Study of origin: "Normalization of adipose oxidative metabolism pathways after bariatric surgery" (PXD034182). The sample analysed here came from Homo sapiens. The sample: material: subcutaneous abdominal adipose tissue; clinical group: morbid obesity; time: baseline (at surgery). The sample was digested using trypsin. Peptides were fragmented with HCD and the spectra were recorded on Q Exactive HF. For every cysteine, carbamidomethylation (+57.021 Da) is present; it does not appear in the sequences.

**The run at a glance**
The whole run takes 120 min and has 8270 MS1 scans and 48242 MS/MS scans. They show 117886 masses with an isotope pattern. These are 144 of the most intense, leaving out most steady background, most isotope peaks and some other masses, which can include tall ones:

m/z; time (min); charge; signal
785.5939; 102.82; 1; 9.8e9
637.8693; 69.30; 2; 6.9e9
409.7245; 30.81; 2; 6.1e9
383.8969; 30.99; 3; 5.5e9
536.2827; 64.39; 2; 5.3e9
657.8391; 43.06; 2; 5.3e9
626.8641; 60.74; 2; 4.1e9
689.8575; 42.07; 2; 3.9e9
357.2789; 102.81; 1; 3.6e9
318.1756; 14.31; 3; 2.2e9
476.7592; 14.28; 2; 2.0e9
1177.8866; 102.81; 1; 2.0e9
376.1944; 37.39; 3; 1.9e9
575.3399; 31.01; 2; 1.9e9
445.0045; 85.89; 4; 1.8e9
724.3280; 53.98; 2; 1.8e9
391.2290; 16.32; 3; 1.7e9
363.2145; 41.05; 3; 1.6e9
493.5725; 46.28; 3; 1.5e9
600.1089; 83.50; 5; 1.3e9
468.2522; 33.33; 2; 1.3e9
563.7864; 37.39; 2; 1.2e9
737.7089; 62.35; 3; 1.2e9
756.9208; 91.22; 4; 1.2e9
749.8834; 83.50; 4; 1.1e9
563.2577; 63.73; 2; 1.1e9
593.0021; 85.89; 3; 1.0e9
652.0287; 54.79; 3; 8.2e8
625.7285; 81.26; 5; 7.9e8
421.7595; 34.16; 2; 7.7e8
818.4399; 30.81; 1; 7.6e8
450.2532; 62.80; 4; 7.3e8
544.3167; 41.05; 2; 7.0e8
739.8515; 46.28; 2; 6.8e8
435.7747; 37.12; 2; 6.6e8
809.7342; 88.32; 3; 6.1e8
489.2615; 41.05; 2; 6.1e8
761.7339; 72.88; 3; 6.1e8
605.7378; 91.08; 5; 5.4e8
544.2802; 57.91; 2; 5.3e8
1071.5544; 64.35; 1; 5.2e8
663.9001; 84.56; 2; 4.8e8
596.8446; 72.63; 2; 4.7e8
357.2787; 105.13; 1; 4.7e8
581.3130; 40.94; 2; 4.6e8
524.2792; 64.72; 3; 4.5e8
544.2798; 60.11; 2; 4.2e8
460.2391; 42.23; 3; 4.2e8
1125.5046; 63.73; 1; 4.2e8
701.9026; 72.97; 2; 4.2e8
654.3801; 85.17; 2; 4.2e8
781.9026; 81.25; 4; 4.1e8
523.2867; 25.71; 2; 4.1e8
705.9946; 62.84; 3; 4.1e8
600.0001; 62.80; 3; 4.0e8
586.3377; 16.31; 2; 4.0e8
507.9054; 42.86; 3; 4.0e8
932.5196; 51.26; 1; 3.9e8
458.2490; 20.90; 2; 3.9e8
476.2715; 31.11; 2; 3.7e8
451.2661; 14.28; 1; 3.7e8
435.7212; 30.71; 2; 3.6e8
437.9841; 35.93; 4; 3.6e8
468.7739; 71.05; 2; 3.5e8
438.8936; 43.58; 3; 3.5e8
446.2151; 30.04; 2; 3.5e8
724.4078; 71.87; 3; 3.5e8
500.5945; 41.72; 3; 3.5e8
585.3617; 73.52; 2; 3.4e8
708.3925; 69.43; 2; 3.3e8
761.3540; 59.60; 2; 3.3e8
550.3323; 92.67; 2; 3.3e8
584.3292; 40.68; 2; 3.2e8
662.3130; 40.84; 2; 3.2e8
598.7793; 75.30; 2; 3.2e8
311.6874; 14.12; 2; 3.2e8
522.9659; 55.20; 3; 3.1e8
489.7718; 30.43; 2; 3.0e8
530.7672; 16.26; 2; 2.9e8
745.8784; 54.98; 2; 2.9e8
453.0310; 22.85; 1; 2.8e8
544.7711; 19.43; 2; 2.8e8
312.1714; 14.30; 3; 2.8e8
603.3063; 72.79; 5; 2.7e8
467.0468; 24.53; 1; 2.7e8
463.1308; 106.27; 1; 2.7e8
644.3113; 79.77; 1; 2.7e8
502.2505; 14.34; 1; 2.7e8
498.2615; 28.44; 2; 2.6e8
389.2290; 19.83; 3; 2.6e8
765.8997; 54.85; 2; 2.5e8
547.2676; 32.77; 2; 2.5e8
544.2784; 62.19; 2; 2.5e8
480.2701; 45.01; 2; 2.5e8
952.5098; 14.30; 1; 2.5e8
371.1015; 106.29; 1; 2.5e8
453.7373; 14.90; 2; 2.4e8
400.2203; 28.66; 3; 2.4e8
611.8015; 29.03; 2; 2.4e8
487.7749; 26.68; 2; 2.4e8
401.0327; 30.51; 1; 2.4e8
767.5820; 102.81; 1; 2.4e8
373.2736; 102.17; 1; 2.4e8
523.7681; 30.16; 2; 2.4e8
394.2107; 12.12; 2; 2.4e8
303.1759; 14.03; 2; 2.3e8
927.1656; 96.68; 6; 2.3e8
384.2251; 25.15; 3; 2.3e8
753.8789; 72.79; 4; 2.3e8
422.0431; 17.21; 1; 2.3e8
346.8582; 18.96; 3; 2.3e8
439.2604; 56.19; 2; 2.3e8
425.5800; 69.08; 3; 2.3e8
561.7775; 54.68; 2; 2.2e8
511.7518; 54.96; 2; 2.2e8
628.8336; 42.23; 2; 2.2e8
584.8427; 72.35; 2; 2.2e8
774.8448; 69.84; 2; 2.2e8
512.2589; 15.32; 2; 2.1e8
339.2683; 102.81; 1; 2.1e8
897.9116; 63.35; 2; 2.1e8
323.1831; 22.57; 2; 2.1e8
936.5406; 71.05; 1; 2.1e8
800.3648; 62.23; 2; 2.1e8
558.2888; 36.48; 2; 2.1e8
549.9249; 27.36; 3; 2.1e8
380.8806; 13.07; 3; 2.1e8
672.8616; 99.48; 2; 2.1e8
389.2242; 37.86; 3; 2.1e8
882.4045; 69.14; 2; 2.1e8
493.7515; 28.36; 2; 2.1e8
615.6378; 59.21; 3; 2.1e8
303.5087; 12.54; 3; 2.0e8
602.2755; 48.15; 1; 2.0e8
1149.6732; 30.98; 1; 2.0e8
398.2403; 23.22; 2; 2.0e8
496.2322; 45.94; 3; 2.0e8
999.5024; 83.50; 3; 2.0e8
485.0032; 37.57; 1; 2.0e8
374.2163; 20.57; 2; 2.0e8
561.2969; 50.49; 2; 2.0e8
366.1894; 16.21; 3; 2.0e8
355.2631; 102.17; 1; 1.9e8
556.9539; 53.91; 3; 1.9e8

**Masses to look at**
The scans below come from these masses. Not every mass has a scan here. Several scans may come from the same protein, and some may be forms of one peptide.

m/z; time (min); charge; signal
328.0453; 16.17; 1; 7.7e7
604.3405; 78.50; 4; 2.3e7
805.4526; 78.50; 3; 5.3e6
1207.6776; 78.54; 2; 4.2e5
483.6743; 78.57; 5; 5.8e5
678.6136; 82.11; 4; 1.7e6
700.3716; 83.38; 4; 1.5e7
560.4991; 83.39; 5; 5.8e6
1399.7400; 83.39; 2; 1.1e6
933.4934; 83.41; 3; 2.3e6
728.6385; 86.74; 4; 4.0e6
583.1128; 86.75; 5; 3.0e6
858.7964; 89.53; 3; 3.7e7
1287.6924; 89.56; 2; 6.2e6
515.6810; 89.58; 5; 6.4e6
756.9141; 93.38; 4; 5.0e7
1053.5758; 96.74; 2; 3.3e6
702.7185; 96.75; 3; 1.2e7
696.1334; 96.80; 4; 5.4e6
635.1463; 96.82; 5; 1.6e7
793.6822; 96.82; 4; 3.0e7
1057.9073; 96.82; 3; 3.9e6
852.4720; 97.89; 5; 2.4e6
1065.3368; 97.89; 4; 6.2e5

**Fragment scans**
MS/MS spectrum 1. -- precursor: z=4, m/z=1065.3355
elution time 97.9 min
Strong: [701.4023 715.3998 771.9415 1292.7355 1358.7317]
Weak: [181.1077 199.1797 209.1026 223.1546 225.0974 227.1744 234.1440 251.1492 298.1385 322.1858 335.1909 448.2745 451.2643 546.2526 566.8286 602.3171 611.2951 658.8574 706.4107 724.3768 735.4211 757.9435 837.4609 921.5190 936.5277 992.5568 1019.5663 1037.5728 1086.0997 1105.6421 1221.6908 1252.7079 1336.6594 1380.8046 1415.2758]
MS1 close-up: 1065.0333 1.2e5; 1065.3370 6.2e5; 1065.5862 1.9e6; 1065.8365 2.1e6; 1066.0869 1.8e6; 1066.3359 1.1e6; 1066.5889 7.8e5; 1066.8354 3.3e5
Best hit: LLSHCLLVTLAAHLPAEFTPAVHASLDKFLASVSTVLTSK [secure, 99%]
From: Hemoglobin subunit alpha (HBA1, P69905) (or a close relative)
Assignments: 181.11 int. AH-CO; 199.18 a2; 209.10 int. AH; 223.15 int. HL-CO; 225.10 int. SH; 227.17 b2; 234.14 y2; 251.15 int. HL; 298.14 int. PAE; 322.19 int. AHL; 335.19 y3; 448.27 y4; 451.26 b4; 546.25 int. PAEFT; 566.83 b10-H2O²⁺; 611.30 b5; 715.40 b13²⁺; 724.38 b6; 735.42 y7; 771.94 b14²⁺; 837.46 b7; 921.52 y9; 936.53 b8; 992.56 y10; 1019.57 b9-H2O; 1037.57 b9; 1086.10 y21²⁺; 1105.64 y11; 1221.69 b11; 1252.71 y12; 1292.74 b12; 1358.73 y26²⁺; 1380.80 y13; 1415.28 y27²⁺

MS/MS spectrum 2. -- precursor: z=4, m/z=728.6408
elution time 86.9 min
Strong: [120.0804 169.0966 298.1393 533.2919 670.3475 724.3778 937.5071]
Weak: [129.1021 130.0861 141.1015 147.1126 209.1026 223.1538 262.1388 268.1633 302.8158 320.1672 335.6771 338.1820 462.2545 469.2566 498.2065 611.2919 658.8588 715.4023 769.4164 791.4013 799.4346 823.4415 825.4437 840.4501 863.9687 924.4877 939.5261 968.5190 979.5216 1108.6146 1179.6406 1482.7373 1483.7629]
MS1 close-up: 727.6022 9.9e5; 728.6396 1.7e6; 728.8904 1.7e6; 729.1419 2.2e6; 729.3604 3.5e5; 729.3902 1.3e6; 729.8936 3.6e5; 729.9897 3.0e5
Best hit: LSHCLLVTLAAHLPAEFTPAVHASLDK [secure, 99%]
From: Hemoglobin subunit alpha (HBA1, P69905) (or a close relative)
Assignments: 120.08 imm(F); 129.10 y1-H2O; 130.09 y1-NH3; 141.10 int. PA-CO; 147.11 y1; 169.10 int. PA; 209.10 int. AH; 262.14 y2; 268.16 int. PAV; 298.14 int. PAE; 320.17 b3-H2O; 335.68 y6²⁺; 338.18 b3; 462.25 y4; 469.26 y9²⁺; 498.21 b4; 533.29 y5; 611.29 b5; 658.86 b12²⁺; 670.35 y6; 715.40 b13²⁺; 724.38 b6; 769.42 y7; 799.43 b15²⁺; 823.44 b7; 840.45 y8; 863.97 b16²⁺; 924.49 b8; 937.51 y9; 1108.61 b10; 1179.64 b11; 1482.74 y14

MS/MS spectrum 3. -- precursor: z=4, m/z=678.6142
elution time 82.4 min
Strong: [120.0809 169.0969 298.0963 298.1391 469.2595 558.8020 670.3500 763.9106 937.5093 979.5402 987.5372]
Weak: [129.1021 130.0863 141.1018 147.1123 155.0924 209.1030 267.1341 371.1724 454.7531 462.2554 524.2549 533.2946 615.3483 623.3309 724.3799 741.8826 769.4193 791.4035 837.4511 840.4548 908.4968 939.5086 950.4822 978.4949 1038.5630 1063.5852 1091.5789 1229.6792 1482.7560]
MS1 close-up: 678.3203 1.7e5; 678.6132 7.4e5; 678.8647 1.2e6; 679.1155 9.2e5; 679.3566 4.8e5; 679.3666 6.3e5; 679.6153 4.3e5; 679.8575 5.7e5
Relative to scan 2, the neutral mass is about 200.11 Da lighter. The peaks in common include that scan's y4, y5, y6, y7, y8, y9, y9²⁺ and y14. Shifted by that mass: that scan's b4 to 298.10 (b2 here), b7 to 623.33 (b5 here), b8 to 724.38 (b6 here), b10 to 908.50 (b8 here), b11 to 979.54 (b9 here).
Best hit: HCLLVTLAAHLPAEFTPAVHASLDK [secure, 99%]
From: Hemoglobin subunit alpha (HBA1, P69905) (or a close relative)
Assignments: 120.08 imm(F); 129.10 y1-H2O; 130.09 y1-NH3; 141.10 int. PA-CO; 147.11 y1; 169.10 int. PA; 209.10 int. AH; 298.10 b2; 298.14 int. PAE; 454.75 b8²⁺; 462.26 y4; 469.26 y9²⁺; 533.29 y5; 558.80 b10²⁺; 615.35 b11²⁺; 623.33 b5; 670.35 y6; 724.38 b6; 741.88 y14²⁺; 763.91 b14²⁺; 769.42 y7; 840.45 y8; 908.50 b8; 937.51 y9; 979.54 b9; 1038.56 y10; 1229.68 b11; 1482.76 y14

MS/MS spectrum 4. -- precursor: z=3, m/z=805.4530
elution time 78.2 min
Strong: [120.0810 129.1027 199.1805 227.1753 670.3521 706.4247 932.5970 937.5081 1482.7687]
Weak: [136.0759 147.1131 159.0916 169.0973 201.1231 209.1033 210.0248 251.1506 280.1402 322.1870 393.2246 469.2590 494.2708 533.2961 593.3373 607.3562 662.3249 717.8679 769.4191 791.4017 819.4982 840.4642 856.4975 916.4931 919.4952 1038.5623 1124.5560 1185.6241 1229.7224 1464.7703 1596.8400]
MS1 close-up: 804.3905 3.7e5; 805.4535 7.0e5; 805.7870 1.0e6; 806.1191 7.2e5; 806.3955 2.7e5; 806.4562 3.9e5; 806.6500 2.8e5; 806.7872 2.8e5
Against scan 3, this peptide measures about 297.09 Da lighter. Shared peaks include that scan's y5, y6, y7, y8, y9, y9²⁺, y10 and y14. Shifted by that mass: that scan's b11 to 932.60 (b9 here).
Best hit: LLVTLAAHLPAEFTPAVHASLDK [secure, 99%]
From: Hemoglobin subunit alpha (HBA1, P69905) (or a close relative)
Assignments: 120.08 imm(F); 129.10 y1-H2O; 147.11 y1; 169.10 int. PA; 199.18 a2; 201.12 int. VT; 209.10 int. AH; 227.18 b2; 251.15 int. HL; 280.14 int. AAH; 322.19 int. AHL; 393.22 int. LAAH; 469.26 y9²⁺; 533.30 y5; 670.35 y6; 769.42 y7; 819.50 b8; 840.46 y8; 919.50 y9-H2O; 932.60 b9; 937.51 y9; 1038.56 y10; 1185.62 y11; 1229.72 b12; 1464.77 y14-H2O; 1482.77 y14

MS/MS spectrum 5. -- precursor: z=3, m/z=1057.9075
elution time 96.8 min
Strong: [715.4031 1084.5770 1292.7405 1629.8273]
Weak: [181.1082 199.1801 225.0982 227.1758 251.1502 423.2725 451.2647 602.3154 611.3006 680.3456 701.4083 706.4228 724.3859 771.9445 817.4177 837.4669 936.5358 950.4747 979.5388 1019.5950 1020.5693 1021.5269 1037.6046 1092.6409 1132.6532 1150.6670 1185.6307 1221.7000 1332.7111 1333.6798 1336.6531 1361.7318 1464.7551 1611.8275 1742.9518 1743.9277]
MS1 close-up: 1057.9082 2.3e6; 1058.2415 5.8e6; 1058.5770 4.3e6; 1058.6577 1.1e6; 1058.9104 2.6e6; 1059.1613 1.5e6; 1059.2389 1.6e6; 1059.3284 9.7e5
Relative to scan 1, the neutral mass is about 1086.61 Da lighter. The peaks in common include that scan's b5, b6, b7, b8, b11, b12, b13²⁺ and b14²⁺.
Best hit: LLSHCLLVTLAAHLPAEFTPAVHASLDKF [secure, 99%]
From: Hemoglobin subunit alpha (HBA1, P69905) (or a close relative)
Assignments: 199.18 a2; 225.10 int. SH; 227.18 b2; 251.15 int. HL; 423.27 a4; 451.26 b4; 611.30 b5; 715.40 b13²⁺; 724.39 b6; 771.94 b14²⁺; 817.42 y7; 837.47 b7; 936.54 b8; 1084.58 y10; 1132.65 b10-H2O; 1150.67 b10; 1185.63 y11; 1221.70 b11; 1292.74 b12; 1332.71 y12; 1464.76 y27-NH3²⁺; 1611.83 y15-H2O; 1629.83 y15

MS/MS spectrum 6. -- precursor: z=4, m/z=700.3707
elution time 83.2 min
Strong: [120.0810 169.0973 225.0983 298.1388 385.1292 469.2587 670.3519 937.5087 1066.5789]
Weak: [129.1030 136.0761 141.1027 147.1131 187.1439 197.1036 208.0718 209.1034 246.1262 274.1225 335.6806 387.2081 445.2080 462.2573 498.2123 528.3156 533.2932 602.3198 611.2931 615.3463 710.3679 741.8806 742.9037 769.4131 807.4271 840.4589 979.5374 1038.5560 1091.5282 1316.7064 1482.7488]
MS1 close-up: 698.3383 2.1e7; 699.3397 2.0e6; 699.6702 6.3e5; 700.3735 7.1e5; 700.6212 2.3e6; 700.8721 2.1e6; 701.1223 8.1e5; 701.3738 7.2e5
Compared with scan 3, the neutral mass is about 87.03 Da heavier. The peaks in common include that scan's y6, y7, y8, y9, y9²⁺, y10, y14 and y14²⁺. Shifted by that mass, divided by the ion's charge: scan 3's b2 to 385.13 (b3 here), b5 to 710.37 (b6 here), b9 to 1066.58 (b10 here), b10²⁺ to 602.32 (b11²⁺ here), b11 to 1316.71 (b12 here).
Best hit: SHCLLVTLAAHLPAEFTPAVHASLDK [secure, 99%]
From: Hemoglobin subunit alpha (HBA1, P69905) (or a close relative)
Assignments: 120.08 imm(F); 129.10 y1-H2O; 141.10 int. PA-CO; 147.11 y1; 169.10 int. PA; 197.10 a2; 209.10 int. AH; 225.10 b2; 246.13 int. CL-CO; 274.12 int. CL; 298.14 int. PAE; 335.68 y6²⁺; 385.13 b3; 387.21 int. CLL; 445.21 int. PAEF; 462.26 y4; 469.26 y9²⁺; 498.21 b4; 533.29 y5; 602.32 b11²⁺; 611.29 b5; 670.35 y6; 710.37 b6; 741.88 y14²⁺; 742.90 b14²⁺; 769.41 y7; 807.43 b15²⁺; 840.46 y8; 937.51 y9; 1038.56 y10; 1066.58 b10; 1316.71 b12; 1482.75 y14

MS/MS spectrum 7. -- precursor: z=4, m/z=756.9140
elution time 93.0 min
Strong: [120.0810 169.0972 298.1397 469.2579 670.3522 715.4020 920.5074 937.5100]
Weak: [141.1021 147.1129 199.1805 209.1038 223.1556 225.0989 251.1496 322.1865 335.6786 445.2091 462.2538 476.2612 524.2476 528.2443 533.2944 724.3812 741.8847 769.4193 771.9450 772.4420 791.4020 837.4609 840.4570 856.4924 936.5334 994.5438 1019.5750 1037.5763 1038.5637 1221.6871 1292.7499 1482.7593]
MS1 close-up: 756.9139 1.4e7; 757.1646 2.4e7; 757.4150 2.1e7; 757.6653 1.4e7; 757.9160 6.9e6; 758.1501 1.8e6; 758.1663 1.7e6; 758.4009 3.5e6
Compared with scan 2, the neutral mass is about 113.09 Da heavier. Recurring here: scan 2's y5, y6, y6²⁺, y7, y8, y9, y9²⁺ and y14. Moved by the same mass: that scan's b5 to 724.38 (b6 here), b6 to 837.46 (b7 here), b7 to 936.53 (b8 here), b8 to 1037.58 (b9 here), b10 to 1221.69 (b11 here).
Best hit: LLSHCLLVTLAAHLPAEFTPAVHASLDK [secure, 99%]
From: Hemoglobin subunit alpha (HBA1, P69905) (or a close relative)
Assignments: 120.08 imm(F); 141.10 int. PA-CO; 147.11 y1; 169.10 int. PA; 199.18 a2; 209.10 int. AH; 223.16 int. HL-CO; 225.10 int. SH; 251.15 int. HL; 298.14 int. PAE; 322.19 int. AHL; 335.68 y6²⁺; 445.21 int. PAEF; 462.25 y4; 469.26 y9²⁺; 476.26 int. PAVHA; 533.29 y5; 670.35 y6; 715.40 b13²⁺; 724.38 b6; 741.88 y14²⁺; 769.42 y7; 771.95 b14²⁺; 772.44 b14²⁺ M+1; 837.46 b7; 840.46 y8; 920.51 b17²⁺; 936.53 b8; 937.51 y9; 994.54 y19²⁺; 1019.58 b9-H2O; 1037.58 b9; 1038.56 y10; 1221.69 b11; 1292.75 b12; 1482.76 y14

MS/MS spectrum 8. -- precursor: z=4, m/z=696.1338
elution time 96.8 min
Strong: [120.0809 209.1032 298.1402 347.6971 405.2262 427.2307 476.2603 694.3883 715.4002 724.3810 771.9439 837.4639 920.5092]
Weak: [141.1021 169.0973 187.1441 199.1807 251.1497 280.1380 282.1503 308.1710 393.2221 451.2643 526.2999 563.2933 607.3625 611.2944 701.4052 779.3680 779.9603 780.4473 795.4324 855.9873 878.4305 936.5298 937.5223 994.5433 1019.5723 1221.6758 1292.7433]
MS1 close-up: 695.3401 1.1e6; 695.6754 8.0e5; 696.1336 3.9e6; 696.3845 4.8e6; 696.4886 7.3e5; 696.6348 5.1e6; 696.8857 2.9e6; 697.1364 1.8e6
Against scan 7, the neutral mass is about 243.12 Da lighter. Recurring here: scan 7's b6, b7, b8, b12, b13²⁺, b14²⁺ and b17²⁺. Moved by the same mass, divided by the ion's charge: scan 7's y6 to 427.23 (y4 here), y7 to 526.30 (y5 here), y9 to 694.39 (y7 here), y9²⁺ to 347.70 (y7²⁺ here), y10 to 795.43 (y8 here).
Best hit: LLSHCLLVTLAAHLPAEFTPAVHASL [secure, 99%]
From: Hemoglobin subunit alpha (HBA1, P69905) (or a close relative)
Assignments: 120.08 imm(F); 141.10 int. PA-CO; 169.10 int. PA; 199.18 a2; 209.10 int. AH; 251.15 int. HL; 280.14 int. AAH; 298.14 int. PAE; 308.17 int. AVH; 347.70 y7²⁺; 393.22 int. LAAH; 405.23 int. PAVH; 427.23 y4; 451.26 b4; 476.26 int. PAVHA; 526.30 y5; 563.29 int. PAVHAS; 611.29 b5; 694.39 y7; 715.40 b13²⁺; 724.38 b6; 771.94 b14²⁺; 795.43 y8; 837.46 b7; 855.99 b16²⁺; 920.51 b17²⁺; 936.53 b8; 1019.57 b9-H2O; 1292.74 b12

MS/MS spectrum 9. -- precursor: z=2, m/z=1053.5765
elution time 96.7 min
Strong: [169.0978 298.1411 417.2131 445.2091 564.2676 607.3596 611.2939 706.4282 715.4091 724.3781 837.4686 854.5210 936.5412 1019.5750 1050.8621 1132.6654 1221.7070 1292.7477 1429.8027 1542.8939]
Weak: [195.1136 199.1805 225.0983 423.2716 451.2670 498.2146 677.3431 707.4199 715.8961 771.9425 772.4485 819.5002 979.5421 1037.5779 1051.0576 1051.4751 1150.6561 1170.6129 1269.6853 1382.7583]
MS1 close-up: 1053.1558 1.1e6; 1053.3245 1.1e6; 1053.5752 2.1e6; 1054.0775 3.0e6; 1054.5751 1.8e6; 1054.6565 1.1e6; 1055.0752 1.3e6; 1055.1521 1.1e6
Relative to scan 8, this peptide measures about 675.37 Da lighter. The peaks in common include that scan's b4, b5, b6, b7, b8, b12, b13²⁺ and b14²⁺.
Best hit: LLSHCLLVTLAAHLPAEFT [secure, 99%]
From: Hemoglobin subunit alpha (HBA1, P69905) (or a close relative)
Assignments: 169.10 int. PA; 199.18 a2; 225.10 int. SH; 298.14 int. PAE; 423.27 a4; 445.21 int. PAEF; 451.27 b4; 498.21 int. LSHC; 564.27 y5; 611.29 b5; 677.34 y6; 715.41 b13²⁺; 724.38 b6; 771.94 b14²⁺; 772.45 b14²⁺ M+1; 837.47 b7; 936.54 b8; 1019.58 b9-H2O; 1037.58 b9; 1132.67 b10-H2O; 1150.66 b10; 1170.61 y11; 1221.71 b11; 1269.69 y12; 1292.75 b12; 1382.76 y13; 1429.80 b13; 1542.89 b14

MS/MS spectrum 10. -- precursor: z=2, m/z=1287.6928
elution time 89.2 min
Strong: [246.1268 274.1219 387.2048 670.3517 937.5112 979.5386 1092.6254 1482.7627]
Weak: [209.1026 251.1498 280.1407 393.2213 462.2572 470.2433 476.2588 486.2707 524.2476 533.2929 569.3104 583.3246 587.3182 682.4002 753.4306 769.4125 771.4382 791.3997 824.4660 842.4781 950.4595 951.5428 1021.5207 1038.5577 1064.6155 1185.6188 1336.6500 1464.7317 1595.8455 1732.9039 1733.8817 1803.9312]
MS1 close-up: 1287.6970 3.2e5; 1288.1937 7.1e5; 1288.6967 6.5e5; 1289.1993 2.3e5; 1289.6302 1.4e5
Against scan 3, this peptide measures about 137.06 Da lighter. Shared peaks include that scan's y4, y5, y6, y7, y9, y10 and y14. Moved by the same mass: that scan's b5 to 486.27 (b4 here), b6 to 587.32 (b5 here), b8 to 771.44 (b7 here), b9 to 842.48 (b8 here), b11 to 1092.63 (b10 here).
Best hit: CLLVTLAAHLPAEFTPAVHASLDK [secure, 99%]
From: Hemoglobin subunit alpha (HBA1, P69905) (or a close relative)
Assignments: 209.10 int. AH; 246.13 a2; 251.15 int. HL; 274.12 b2; 280.14 int. AAH; 387.20 b3; 393.22 int. LAAH; 462.26 y4; 476.26 int. PAVHA; 486.27 b4; 533.29 y5; 569.31 b5-H2O; 587.32 b5; 670.35 y6; 682.40 b6-H2O; 753.43 b7-H2O; 769.41 y7; 771.44 b7; 824.47 b8-H2O; 842.48 b8; 937.51 y9; 951.54 a9; 979.54 b9; 1021.52 y10-NH3; 1038.56 y10; 1092.63 b10; 1185.62 y11; 1464.73 y14-H2O; 1482.76 y14; 1595.85 y15; 1732.90 y16; 1803.93 y17

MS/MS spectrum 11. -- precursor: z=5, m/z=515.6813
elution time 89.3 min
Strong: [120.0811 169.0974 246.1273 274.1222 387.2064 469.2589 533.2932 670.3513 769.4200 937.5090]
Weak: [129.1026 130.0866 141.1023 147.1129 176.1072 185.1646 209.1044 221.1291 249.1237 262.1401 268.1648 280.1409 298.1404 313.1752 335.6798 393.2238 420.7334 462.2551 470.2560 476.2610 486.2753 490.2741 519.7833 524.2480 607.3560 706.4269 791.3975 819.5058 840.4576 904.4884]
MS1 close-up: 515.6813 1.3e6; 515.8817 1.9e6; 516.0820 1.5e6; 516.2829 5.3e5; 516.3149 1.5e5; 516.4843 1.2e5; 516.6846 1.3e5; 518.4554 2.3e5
Same neutral mass as scan 10, at another charge and at about the same time. Shared peaks include that scan's b2, b3, b4, y4, y5, y6, y7 and y9.
Best hit: CLLVTLAAHLPAEFTPAVHASLDK [secure, 99%]
From: Hemoglobin subunit alpha (HBA1, P69905) (or a close relative)
Assignments: 120.08 imm(F); 129.10 y1-H2O; 130.09 y1-NH3; 141.10 int. PA-CO; 147.11 y1; 169.10 int. PA; 209.10 int. AH; 221.13 int. FT-CO; 246.13 a2; 249.12 int. FT; 262.14 y2; 268.16 int. PAV; 274.12 b2; 280.14 int. AAH; 298.14 int. PAE; 313.18 y9³⁺; 335.68 y6²⁺; 387.21 b3; 393.22 int. LAAH; 420.73 y8²⁺; 462.26 y4; 469.26 y9²⁺; 476.26 int. PAVHA; 486.28 b4; 490.27 b9²⁺; 519.78 y10²⁺; 533.29 y5; 670.35 y6; 769.42 y7; 840.46 y8; 937.51 y9

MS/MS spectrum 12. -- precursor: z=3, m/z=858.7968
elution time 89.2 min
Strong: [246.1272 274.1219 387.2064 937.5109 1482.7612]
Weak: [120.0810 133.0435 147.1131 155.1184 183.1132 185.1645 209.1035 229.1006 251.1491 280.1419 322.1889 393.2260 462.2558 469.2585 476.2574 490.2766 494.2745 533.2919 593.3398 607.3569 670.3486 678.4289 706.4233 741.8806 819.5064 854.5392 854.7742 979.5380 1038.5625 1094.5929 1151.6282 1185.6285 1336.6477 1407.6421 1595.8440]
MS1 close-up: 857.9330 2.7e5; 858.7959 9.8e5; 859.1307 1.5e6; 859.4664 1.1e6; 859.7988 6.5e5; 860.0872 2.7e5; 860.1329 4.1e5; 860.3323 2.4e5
The same neutral mass as scan 11, in a different charge state and at about the same time. Recurring here: that scan's b3, b9²⁺, y1, y4, y5, y6, y9 and y9²⁺.
Best hit: CLLVTLAAHLPAEFTPAVHASLDK [probable, 90%]
From: Hemoglobin subunit alpha (HBA1, P69905) (or a close relative)
Assignments: 120.08 imm(F); 133.04 a1; 147.11 y1; 209.10 int. AH; 246.13 a2; 251.15 int. HL; 274.12 b2; 280.14 int. AAH; 322.19 int. AHL; 387.21 b3; 393.23 int. LAAH; 462.26 y4; 469.26 y9²⁺; 490.28 b9²⁺; 533.29 y5; 670.35 y6; 741.88 y14²⁺; 937.51 y9; 979.54 b9; 1038.56 y10; 1094.59 y21²⁺; 1185.63 y11; 1482.76 y14; 1595.84 y15

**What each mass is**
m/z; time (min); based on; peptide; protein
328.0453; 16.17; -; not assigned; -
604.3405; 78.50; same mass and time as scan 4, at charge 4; LLVTLAAHLPAEFTPAVHASLDK; HBA1 (or a close relative)
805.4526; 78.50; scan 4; LLVTLAAHLPAEFTPAVHASLDK; HBA1 (or a close relative)
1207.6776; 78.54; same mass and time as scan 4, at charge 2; LLVTLAAHLPAEFTPAVHASLDK; HBA1 (or a close relative)
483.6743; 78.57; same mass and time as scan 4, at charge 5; LLVTLAAHLPAEFTPAVHASLDK; HBA1 (or a close relative)
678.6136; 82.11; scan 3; HCLLVTLAAHLPAEFTPAVHASLDK; HBA1 (or a close relative)
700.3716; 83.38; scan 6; SHCLLVTLAAHLPAEFTPAVHASLDK; HBA1 (or a close relative)
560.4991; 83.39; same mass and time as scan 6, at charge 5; SHCLLVTLAAHLPAEFTPAVHASLDK; HBA1 (or a close relative)
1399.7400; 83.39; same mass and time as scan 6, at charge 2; SHCLLVTLAAHLPAEFTPAVHASLDK; HBA1 (or a close relative)
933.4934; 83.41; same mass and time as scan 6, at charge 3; SHCLLVTLAAHLPAEFTPAVHASLDK; HBA1 (or a close relative)
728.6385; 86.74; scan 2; LSHCLLVTLAAHLPAEFTPAVHASLDK; HBA1 (or a close relative)
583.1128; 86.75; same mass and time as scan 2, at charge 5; LSHCLLVTLAAHLPAEFTPAVHASLDK; HBA1 (or a close relative)
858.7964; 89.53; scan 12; CLLVTLAAHLPAEFTPAVHASLDK; HBA1 (or a close relative)
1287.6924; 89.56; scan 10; CLLVTLAAHLPAEFTPAVHASLDK; HBA1 (or a close relative)
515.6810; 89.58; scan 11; CLLVTLAAHLPAEFTPAVHASLDK; HBA1 (or a close relative)
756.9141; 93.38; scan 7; LLSHCLLVTLAAHLPAEFTPAVHASLDK; HBA1 (or a close relative)
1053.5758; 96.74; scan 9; LLSHCLLVTLAAHLPAEFT; HBA1 (or a close relative)
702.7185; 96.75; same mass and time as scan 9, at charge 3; LLSHCLLVTLAAHLPAEFT; HBA1 (or a close relative)
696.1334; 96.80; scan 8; LLSHCLLVTLAAHLPAEFTPAVHASL; HBA1 (or a close relative)
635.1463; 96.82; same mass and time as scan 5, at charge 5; LLSHCLLVTLAAHLPAEFTPAVHASLDKF; HBA1 (or a close relative)
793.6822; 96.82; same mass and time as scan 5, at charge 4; LLSHCLLVTLAAHLPAEFTPAVHASLDKF; HBA1 (or a close relative)
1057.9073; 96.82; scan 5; LLSHCLLVTLAAHLPAEFTPAVHASLDKF; HBA1 (or a close relative)
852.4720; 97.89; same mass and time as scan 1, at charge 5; LLSHCLLVTLAAHLPAEFTPAVHASLDKFLASVSTVLTSK; HBA1 (or a close relative)
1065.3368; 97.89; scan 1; LLSHCLLVTLAAHLPAEFTPAVHASLDKFLASVSTVLTSK; HBA1 (or a close relative)

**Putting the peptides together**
- Scans 1, 2, 3, 4, 5, 6, 7, 8, 9, 10, 11 and 12: 10 peptides of Hemoglobin subunit alpha (HBA1, P69905). These scans cover residues 101-140 of its 142 residues.